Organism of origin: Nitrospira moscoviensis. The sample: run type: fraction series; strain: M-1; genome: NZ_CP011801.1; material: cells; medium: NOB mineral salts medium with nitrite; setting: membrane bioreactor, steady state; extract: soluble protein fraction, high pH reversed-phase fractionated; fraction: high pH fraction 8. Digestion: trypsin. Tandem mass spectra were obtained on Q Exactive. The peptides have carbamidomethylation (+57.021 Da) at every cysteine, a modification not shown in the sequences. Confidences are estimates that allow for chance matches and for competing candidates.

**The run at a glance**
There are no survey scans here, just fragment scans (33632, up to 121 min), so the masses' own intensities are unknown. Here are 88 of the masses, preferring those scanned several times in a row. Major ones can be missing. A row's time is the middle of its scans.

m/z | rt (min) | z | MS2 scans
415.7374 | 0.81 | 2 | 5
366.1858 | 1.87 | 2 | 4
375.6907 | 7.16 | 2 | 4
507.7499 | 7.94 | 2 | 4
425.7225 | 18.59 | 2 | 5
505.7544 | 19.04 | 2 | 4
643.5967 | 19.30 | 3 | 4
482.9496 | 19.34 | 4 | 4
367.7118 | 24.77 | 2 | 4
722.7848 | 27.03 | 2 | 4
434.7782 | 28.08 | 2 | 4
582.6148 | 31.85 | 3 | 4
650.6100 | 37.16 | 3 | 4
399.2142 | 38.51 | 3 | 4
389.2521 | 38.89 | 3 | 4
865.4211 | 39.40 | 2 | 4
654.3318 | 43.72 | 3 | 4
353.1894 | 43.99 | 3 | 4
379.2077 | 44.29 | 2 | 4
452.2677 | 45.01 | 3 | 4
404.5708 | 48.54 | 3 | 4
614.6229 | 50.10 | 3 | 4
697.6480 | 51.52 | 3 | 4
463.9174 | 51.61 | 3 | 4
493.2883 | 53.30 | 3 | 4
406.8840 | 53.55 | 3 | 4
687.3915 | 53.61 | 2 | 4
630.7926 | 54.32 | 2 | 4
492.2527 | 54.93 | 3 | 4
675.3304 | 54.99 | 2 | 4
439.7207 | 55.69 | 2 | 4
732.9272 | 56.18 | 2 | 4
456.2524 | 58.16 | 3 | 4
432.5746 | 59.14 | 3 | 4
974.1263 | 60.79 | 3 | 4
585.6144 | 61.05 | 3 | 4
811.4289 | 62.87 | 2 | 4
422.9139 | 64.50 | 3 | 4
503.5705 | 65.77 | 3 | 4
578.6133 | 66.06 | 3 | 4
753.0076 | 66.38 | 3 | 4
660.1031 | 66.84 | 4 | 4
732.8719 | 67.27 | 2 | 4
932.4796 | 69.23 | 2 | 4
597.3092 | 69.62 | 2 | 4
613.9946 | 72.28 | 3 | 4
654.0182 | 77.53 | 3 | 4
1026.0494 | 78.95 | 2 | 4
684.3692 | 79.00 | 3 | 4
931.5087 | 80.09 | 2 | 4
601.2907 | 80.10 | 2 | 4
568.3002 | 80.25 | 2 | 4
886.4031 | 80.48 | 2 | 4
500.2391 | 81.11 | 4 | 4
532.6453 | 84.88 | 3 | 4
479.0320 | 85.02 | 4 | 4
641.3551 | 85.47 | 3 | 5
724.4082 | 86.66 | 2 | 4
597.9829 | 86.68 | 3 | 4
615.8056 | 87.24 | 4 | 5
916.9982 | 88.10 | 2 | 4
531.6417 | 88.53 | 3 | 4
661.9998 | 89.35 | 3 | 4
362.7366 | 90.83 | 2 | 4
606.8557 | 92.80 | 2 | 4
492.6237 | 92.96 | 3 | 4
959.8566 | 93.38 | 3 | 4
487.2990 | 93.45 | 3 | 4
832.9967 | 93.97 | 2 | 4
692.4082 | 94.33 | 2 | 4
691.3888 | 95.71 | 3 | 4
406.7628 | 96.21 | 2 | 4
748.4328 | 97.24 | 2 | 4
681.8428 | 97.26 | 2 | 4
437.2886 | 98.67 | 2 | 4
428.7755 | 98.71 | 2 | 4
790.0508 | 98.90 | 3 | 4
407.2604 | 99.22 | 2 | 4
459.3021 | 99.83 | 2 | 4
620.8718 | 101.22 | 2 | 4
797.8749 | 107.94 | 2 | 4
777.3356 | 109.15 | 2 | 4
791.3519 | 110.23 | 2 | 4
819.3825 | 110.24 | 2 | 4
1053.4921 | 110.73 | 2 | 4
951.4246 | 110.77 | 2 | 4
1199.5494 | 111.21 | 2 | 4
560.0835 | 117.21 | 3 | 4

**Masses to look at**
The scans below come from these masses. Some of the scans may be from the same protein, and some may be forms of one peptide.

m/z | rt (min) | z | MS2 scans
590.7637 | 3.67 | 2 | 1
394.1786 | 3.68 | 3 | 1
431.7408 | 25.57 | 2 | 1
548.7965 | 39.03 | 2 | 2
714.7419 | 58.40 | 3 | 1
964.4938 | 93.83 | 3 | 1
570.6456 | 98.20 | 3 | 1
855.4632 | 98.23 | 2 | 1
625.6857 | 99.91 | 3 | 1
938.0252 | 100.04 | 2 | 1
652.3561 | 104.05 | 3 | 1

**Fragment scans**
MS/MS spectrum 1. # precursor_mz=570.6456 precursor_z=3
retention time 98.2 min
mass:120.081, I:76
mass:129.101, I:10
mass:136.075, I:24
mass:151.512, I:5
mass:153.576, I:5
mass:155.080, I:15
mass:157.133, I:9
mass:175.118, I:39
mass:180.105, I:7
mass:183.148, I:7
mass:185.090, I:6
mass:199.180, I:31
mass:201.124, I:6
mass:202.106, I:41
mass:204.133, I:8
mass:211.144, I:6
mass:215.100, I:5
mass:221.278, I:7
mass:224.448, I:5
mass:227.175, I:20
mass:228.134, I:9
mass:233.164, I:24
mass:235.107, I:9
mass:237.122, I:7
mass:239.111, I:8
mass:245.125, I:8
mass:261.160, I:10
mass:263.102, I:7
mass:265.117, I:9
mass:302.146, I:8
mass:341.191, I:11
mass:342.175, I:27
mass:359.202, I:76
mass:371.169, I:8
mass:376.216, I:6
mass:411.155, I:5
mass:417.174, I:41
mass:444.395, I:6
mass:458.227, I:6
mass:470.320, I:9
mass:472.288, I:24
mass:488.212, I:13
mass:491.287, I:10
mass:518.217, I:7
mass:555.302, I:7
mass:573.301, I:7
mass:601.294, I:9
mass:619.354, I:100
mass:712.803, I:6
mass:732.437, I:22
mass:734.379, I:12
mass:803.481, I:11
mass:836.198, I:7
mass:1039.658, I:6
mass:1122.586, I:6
Best candidate: LLYTPGFDAIFIPSR, very high, 99%
Identified fragments:
imm F: 120.081
imm Y: 136.075
int(PG): 155.080
y1: 175.118
y3²⁺: 180.105
int(IP-CO): 183.148
int(PS): 185.090
a2: 199.180
int(IP): 211.144
b2: 227.175
y4-NH3²⁺: 228.134
int(IF-CO): 233.164
int(FD-CO): 235.107
int(YT-CO): 237.122
y2-NH3: 245.125
int(IF): 261.160
int(FD): 263.102
int(YT): 265.117
int(PGF): 302.146
y3-H2O: 341.191
y3-NH3: 342.175
y3: 359.202
int(PGFD): 417.174
y4: 472.288
int(PGFDA): 488.212
b4: 491.287
int(PGFDAI): 601.294
y5: 619.354
y6: 732.437
y7: 803.481
y10: 1122.586

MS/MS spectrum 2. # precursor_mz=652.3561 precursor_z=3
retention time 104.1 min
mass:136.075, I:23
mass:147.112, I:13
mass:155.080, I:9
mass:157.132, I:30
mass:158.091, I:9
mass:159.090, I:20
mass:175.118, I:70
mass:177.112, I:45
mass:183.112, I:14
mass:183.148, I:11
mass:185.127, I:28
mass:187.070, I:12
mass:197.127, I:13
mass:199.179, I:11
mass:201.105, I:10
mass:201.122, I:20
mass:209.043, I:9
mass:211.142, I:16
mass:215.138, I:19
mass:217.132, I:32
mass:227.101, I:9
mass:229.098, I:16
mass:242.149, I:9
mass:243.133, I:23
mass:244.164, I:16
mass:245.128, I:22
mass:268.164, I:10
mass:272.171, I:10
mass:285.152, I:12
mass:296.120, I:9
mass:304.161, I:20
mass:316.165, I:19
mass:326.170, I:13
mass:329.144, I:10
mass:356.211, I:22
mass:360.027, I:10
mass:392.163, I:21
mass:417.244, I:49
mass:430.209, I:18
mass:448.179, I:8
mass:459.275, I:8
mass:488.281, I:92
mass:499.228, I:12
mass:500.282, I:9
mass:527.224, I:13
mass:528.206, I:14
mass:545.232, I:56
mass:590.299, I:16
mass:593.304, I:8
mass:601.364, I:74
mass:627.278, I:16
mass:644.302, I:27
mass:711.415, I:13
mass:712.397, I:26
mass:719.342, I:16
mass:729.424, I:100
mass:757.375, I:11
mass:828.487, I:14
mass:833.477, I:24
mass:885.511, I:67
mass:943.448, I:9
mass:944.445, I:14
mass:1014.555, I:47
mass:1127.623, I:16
Best candidate: LAPFANDVLEGVQLALER, very high, 99%
Identified fragments:
a2: 157.132
y1-NH3: 158.091
y1: 175.118
b2: 185.127
int(EG): 187.070
int(LE-CO): 215.138
int(PF-CO): 217.132
int(QL): 242.149
int(LE): 243.133
int(PF): 245.128
int(GVQ): 285.152
y2: 304.161
int(APF): 316.165
int(NDV): 329.144
y6-H2O²⁺: 356.211
y3: 417.244
int(PFAN): 430.209
int(FAND): 448.179
y4: 488.281
b5: 500.282
int(PFAND): 545.232
y5: 601.364
int(PFANDV): 644.302
y6-H2O: 711.415
y6-NH3: 712.397
y6: 729.424
y7: 828.487
y8: 885.511
y9: 1014.555
y10: 1127.623

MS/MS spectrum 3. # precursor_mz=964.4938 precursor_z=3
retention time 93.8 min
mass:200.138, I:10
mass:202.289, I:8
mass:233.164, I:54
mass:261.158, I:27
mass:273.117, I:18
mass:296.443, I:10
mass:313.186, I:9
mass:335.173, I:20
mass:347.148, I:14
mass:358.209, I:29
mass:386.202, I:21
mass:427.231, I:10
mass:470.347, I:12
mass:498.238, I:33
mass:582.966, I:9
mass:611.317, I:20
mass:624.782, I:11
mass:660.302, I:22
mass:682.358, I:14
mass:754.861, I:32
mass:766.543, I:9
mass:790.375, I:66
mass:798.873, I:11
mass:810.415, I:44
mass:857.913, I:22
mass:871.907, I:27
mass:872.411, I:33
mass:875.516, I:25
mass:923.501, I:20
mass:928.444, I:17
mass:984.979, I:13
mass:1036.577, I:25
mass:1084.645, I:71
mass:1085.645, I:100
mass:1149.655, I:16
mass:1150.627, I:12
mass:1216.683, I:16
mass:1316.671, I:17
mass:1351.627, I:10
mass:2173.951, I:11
Best candidate: FLTTAPRPEHQDDAYLLLGAALYGMK, high, 90%
Identified fragments:
a2: 233.164
b2: 261.158
int(LGAA): 313.186
y3: 335.173
y4: 498.238
y5: 611.317
y6: 682.358
b13²⁺: 754.861
b14²⁺: 790.375
y8: 810.415
b15²⁺: 871.907
b15²⁺+i: 872.411
y9: 923.501
b16²⁺: 928.444
b17²⁺: 984.979
y10: 1036.577
y11: 1149.655

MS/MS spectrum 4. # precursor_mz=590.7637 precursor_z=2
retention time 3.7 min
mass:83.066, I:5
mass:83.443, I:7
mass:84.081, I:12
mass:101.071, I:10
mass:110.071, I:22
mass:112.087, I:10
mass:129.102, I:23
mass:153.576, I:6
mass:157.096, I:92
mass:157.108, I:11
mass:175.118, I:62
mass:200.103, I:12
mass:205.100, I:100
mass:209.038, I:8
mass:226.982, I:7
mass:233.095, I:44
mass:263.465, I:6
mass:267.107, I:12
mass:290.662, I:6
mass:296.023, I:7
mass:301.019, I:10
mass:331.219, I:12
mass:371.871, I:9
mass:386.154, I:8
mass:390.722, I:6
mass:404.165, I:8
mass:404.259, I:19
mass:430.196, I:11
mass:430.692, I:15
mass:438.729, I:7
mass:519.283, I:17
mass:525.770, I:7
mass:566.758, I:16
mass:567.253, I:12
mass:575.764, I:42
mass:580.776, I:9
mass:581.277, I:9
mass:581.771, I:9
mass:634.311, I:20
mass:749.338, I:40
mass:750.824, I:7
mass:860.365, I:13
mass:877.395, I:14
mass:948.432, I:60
Best candidate: TMAQDDDTKR, very high, 99%
Identified fragments:
imm K-NH3: 84.081
imm Q: 101.071
imm R-NH3: 112.087
y1-H2O: 157.108
y1: 175.118
int(AQ): 200.103
a2: 205.100
b2: 233.095
y3: 404.259
y7-H2O²⁺: 430.196
y7-NH3²⁺: 430.692
y4: 519.283
y5: 634.311
y6: 749.338
y7-NH3: 860.365
y7: 877.395
y8: 948.432

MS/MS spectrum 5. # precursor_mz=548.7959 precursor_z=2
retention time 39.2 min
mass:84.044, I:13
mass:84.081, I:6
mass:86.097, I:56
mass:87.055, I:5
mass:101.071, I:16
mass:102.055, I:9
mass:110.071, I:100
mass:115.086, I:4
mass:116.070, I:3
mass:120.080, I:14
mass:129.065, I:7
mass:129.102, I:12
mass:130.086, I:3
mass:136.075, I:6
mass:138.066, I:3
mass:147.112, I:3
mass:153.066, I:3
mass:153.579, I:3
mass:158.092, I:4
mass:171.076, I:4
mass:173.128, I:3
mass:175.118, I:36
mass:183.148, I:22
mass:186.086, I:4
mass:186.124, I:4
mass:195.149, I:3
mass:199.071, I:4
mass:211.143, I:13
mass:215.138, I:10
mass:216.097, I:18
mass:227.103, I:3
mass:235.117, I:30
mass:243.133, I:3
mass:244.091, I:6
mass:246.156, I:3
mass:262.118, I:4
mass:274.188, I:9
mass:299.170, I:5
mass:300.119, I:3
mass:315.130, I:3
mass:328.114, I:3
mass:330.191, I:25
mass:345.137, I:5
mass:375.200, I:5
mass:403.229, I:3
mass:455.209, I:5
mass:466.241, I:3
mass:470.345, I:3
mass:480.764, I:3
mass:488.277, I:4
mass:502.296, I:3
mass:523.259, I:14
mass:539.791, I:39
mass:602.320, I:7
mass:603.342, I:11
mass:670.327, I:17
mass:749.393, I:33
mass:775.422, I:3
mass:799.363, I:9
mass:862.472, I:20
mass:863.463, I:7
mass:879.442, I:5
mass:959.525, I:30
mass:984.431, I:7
Best candidate: HPLFNLAER, very high, 99%
Identified fragments:
imm E-H2O: 84.044
imm L/I: 86.097
imm N: 87.055
imm E: 102.055
imm H: 110.071
imm F: 120.080
y1-NH3: 158.092
y1: 175.118
int(PL-CO): 183.148
int(PL): 211.143
b2: 235.117
int(FN): 262.118
int(NLA): 299.170
b3-H2O: 330.191
y3: 375.200
y4: 488.277
parent-H2O²⁺: 539.791
y5: 602.320
y6: 749.393
b7-H2O: 775.422
y7: 862.472
y8: 959.525
Probable second peptide in the scan: TNEFTVEVR, charge 2, m/z 547.78; its peaks: b2 216.097, y2 274.188, b3 345.137, y3 403.229, y4 502.296, y5 603.342

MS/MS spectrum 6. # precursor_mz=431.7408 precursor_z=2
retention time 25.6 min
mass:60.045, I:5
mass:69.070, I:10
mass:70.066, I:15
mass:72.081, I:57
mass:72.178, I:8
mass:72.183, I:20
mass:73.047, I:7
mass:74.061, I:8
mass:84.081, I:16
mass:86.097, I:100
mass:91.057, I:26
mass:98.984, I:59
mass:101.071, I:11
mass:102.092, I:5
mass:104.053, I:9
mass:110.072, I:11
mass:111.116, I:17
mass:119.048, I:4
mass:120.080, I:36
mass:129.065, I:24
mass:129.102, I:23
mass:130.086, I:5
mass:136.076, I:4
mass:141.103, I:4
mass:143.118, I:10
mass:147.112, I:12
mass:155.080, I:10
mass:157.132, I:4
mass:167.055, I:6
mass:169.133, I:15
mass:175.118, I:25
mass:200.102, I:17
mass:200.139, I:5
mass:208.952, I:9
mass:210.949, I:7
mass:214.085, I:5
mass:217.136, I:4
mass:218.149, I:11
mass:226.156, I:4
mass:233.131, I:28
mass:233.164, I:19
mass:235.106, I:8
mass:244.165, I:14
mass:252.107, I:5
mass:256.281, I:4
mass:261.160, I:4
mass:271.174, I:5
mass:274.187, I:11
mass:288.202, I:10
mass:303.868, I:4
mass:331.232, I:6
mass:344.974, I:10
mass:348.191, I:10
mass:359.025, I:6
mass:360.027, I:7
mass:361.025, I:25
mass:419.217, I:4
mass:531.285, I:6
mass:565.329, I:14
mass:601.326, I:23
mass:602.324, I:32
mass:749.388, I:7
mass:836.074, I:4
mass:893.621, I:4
Best candidate: IFAQEVR, very high, 98%
Identified fragments:
imm V: 72.081
imm L/I: 86.097
imm Q: 101.071
imm F: 120.080
y1: 175.118
a2: 233.164
b2: 261.160
y2: 274.187
y4: 531.285
y5: 602.324
y6: 749.388

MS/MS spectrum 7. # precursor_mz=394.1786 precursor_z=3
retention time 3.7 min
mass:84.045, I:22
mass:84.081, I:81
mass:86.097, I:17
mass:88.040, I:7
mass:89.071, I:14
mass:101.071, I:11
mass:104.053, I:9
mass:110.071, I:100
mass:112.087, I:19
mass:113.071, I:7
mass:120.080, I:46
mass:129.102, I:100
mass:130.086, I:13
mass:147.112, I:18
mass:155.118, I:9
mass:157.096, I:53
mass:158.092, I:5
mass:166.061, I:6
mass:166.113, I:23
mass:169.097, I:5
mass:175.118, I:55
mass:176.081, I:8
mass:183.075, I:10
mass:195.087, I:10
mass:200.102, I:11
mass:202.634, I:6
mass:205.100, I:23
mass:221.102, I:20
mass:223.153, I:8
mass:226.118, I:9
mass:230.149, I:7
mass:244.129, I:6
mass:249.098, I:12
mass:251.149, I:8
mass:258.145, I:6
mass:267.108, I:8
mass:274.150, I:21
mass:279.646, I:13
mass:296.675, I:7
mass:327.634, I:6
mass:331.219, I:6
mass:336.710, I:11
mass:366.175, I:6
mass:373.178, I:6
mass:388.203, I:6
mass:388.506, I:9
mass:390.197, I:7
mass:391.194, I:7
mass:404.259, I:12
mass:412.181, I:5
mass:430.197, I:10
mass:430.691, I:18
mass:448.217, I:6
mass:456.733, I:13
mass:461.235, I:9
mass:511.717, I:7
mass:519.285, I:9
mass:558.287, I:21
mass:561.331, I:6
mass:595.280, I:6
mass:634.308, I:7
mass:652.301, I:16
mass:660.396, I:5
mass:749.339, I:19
Same neutral mass as scan 4, in a different charge state and at about the same time. Recurring here: scan 4's y1, y3, y4, y5 and y6.
Best candidate: TMAQDDDTKR, very high, 99%
Identified fragments:
imm Q-NH3: 84.045
imm K-NH3: 84.081
imm D: 88.040
imm Q: 101.071
imm M: 104.053
imm R-NH3: 112.087
y1-NH3: 158.092
y1: 175.118
y3²⁺: 202.634
a2: 205.100
parent-NH3³⁺: 388.506
y3: 404.259
y7-H2O²⁺: 430.197
y7-NH3²⁺: 430.691
y4: 519.285
y5: 634.308
y6: 749.339

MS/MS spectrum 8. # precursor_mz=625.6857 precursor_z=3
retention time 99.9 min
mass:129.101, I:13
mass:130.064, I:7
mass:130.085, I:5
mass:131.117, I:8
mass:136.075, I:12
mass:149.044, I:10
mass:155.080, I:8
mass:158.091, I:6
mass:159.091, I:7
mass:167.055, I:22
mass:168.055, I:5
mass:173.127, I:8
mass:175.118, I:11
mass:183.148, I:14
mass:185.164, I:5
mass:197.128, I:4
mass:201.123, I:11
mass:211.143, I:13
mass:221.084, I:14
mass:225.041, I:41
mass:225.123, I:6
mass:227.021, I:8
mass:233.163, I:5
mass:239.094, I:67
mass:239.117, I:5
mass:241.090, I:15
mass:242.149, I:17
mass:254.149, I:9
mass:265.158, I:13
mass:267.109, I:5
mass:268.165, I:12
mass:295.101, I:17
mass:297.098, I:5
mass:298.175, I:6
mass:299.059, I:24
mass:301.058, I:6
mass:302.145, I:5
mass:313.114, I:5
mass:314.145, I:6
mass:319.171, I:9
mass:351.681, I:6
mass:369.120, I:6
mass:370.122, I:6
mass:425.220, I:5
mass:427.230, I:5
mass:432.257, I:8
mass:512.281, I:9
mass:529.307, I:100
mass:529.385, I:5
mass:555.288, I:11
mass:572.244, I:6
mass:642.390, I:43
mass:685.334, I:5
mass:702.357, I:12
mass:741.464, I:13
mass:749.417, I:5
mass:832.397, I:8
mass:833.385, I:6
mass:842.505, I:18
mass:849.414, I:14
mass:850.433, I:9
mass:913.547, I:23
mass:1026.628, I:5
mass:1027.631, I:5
Best candidate: LQANQFFIATVLPLSGR, very high, 99%
Identified fragments:
y1-NH3: 158.091
int(TV-CO): 173.127
y1: 175.118
int(LP-CO): 183.148
int(TV): 201.123
int(LP): 211.143
b2-NH3: 225.123
b2: 242.149
y5²⁺: 265.158
int(PLS): 298.175
y3-NH3: 302.145
int(QAN): 314.145
y3: 319.171
b4: 427.230
y4: 432.257
y5-NH3: 512.281
y5: 529.307
b5: 555.288
y6: 642.390
b6-NH3: 685.334
b6: 702.357
y7: 741.464
b7-NH3: 832.397
y8: 842.505
b7: 849.414
y9: 913.547
y10: 1026.628
y10+i: 1027.631

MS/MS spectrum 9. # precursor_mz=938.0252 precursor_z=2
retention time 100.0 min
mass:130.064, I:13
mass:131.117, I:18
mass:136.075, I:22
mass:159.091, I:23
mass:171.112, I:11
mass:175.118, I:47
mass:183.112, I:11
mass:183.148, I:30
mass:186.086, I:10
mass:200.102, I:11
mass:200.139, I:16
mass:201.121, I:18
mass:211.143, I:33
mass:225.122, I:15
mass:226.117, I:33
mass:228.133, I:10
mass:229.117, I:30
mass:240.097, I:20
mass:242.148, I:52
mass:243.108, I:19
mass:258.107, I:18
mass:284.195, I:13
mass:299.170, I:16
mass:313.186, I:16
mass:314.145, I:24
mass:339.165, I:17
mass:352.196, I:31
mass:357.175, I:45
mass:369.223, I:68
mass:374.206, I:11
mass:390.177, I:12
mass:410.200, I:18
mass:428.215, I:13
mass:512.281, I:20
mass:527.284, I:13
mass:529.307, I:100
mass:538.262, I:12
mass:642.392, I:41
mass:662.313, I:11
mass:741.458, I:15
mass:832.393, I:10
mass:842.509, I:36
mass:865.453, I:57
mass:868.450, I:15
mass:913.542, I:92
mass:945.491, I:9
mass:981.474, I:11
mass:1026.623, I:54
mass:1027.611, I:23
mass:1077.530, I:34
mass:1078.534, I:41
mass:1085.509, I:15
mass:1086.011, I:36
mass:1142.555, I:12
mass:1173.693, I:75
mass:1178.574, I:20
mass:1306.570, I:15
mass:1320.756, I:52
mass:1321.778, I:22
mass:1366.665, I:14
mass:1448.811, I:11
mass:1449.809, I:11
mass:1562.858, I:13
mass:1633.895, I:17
The same neutral mass as scan 8, at another charge and at about the same time. Shared peaks include scan 8's b2, y1, y5, y6, y7, y8, y9 and y10.
Best candidate: LQANQFFIATVLPLSGR, very high, 99%
Identified fragments:
y1: 175.118
int(TV-H2O): 183.112
int(LP-CO): 183.148
int(AN): 186.086
int(QA): 200.102
int(TV): 201.121
int(LP): 211.143
b2-NH3: 225.122
b2: 242.148
int(NQ): 243.108
b3: 313.186
int(QAN): 314.145
int(NQF): 390.177
b4-NH3: 410.200
y5-NH3: 512.281
y5: 529.307
b5-NH3: 538.262
y6: 642.392
y7: 741.458
b7-NH3: 832.393
y8: 842.509
y9: 913.542
b8-NH3: 945.491
y10: 1026.623
y11: 1173.693
y12: 1320.756
y13: 1448.811
y13+i: 1449.809
y14: 1562.858
y15: 1633.895

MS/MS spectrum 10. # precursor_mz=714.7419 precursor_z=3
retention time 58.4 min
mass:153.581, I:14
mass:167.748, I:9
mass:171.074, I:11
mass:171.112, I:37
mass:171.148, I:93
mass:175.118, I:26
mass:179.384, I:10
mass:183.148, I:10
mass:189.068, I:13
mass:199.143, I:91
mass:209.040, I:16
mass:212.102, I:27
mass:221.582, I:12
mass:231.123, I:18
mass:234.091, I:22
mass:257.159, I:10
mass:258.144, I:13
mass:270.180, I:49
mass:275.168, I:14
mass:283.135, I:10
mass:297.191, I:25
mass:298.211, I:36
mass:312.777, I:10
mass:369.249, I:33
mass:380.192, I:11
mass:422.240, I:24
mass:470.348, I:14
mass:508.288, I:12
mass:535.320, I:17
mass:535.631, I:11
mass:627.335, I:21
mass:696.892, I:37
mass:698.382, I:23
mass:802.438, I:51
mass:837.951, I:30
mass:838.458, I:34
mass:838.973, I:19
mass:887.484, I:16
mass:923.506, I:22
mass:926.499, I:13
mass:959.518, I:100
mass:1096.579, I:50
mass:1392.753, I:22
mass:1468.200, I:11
Best candidate: VVVAVAPNPAKHPLFNLAER, high, 90%
Identified fragments:
int(VA): 171.112
a2: 171.148
y1: 175.118
b2: 199.143
int(PN): 212.102
int(VVA): 270.180
int(PAK): 297.191
b3: 298.211
b4: 369.249
int(APNP): 380.192
int(PNPAK): 508.288
y12²⁺: 696.892
y14²⁺: 802.438
y15²⁺: 837.951
y15²⁺+i: 838.458
y16²⁺: 887.484
y8: 959.518
y9: 1096.579
y12: 1392.753

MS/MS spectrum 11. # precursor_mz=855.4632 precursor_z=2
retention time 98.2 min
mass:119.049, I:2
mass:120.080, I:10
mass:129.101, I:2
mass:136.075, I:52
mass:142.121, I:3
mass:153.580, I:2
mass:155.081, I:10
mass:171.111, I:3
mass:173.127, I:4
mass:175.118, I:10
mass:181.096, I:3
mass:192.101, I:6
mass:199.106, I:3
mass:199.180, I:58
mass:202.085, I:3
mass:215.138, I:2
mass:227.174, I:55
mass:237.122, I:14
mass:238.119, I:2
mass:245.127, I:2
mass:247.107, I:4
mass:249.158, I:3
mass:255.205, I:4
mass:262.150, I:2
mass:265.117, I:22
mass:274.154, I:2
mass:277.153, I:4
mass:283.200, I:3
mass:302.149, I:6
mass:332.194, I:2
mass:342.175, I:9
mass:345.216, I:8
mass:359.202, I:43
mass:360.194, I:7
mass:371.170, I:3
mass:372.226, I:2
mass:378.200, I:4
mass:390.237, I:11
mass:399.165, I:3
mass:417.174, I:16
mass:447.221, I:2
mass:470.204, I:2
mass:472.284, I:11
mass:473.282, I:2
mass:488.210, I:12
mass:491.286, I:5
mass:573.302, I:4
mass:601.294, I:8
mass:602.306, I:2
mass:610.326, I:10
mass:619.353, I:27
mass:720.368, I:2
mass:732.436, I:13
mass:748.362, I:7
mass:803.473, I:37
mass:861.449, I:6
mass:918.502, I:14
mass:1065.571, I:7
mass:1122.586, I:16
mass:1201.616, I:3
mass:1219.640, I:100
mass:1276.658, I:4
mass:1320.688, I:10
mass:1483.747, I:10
Same neutral mass as scan 1, in a different charge state and at about the same time. The peaks in common include that scan's b4, y1, y3, y4, y5, y6, y7 and y10.
Best candidate: LLYTPGFDAIFIPSR, very high, 99%
Identified fragments:
imm F: 120.080
imm Y: 136.075
int(PG): 155.081
int(TP-CO): 171.111
y1: 175.118
int(TP-H2O): 181.096
int(TP): 199.106
a2: 199.180
b2: 227.174
int(YT-CO): 237.122
int(YT-H2O): 247.107
int(LY-CO): 249.158
y2: 262.150
int(YT): 265.117
int(LY): 277.153
int(PGF): 302.149
int(AIF): 332.194
y3-NH3: 342.175
y3: 359.202
b3-H2O: 372.226
int(LYT): 378.200
b3: 390.237
int(PGFD): 417.174
int(FDAI): 447.221
y4: 472.284
int(PGFDA): 488.210
b4: 491.286
int(PGFDAI): 601.294
y11²⁺: 610.326
y5: 619.353
y6: 732.436
y7: 803.473
y8: 918.502
y9: 1065.571
y10: 1122.586
y11: 1219.640
y12: 1320.688
y13: 1483.747

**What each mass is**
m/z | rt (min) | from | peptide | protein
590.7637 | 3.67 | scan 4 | TMAQDDDTKR | Putative Extracellular ligand-binding receptor (A0A0K2GGK7)
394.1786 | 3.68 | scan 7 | TMAQDDDTKR | Putative Extracellular ligand-binding receptor (A0A0K2GGK7)
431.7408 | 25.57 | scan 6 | IFAQEVR | Putative Extracellular ligand-binding receptor (A0A0K2GGK7)
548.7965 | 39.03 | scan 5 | HPLFNLAER | coaD
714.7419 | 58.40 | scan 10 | VVVAVAPNPAKHPLFNLAER | coaD
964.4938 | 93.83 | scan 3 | FLTTAPRPEHQDDAYLLLGAALYGMK | Putative Extracellular ligand-binding receptor (A0A0K2GGK7)
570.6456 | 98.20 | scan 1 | LLYTPGFDAIFIPSR | Putative Extracellular ligand-binding receptor (A0A0K2GGK7)
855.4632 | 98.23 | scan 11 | LLYTPGFDAIFIPSR | Putative Extracellular ligand-binding receptor (A0A0K2GGK7)
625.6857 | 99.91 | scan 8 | LQANQFFIATVLPLSGR | Putative Extracellular ligand-binding receptor (A0A0K2GGK7)
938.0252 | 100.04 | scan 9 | LQANQFFIATVLPLSGR | Putative Extracellular ligand-binding receptor (A0A0K2GGK7)
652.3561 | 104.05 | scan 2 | LAPFANDVLEGVQLALER | Putative Extracellular ligand-binding receptor (A0A0K2GGK7)

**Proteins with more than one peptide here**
- Scans 1, 2, 3, 4, 6, 7, 8, 9 and 11: 6 peptides of Putative Extracellular ligand-binding receptor (NITMOv2_3703, A0A0K2GGK7). These scans cover residues 71-96, 147-156, 275-309, 431-437 and 494-508 of its 651 residues.
- Scans 5 and 10: 2 peptides of Phosphopantetheine adenylyltransferase (coaD, A0A0K2GC93). These scans cover residues 31-50 of its 162 residues.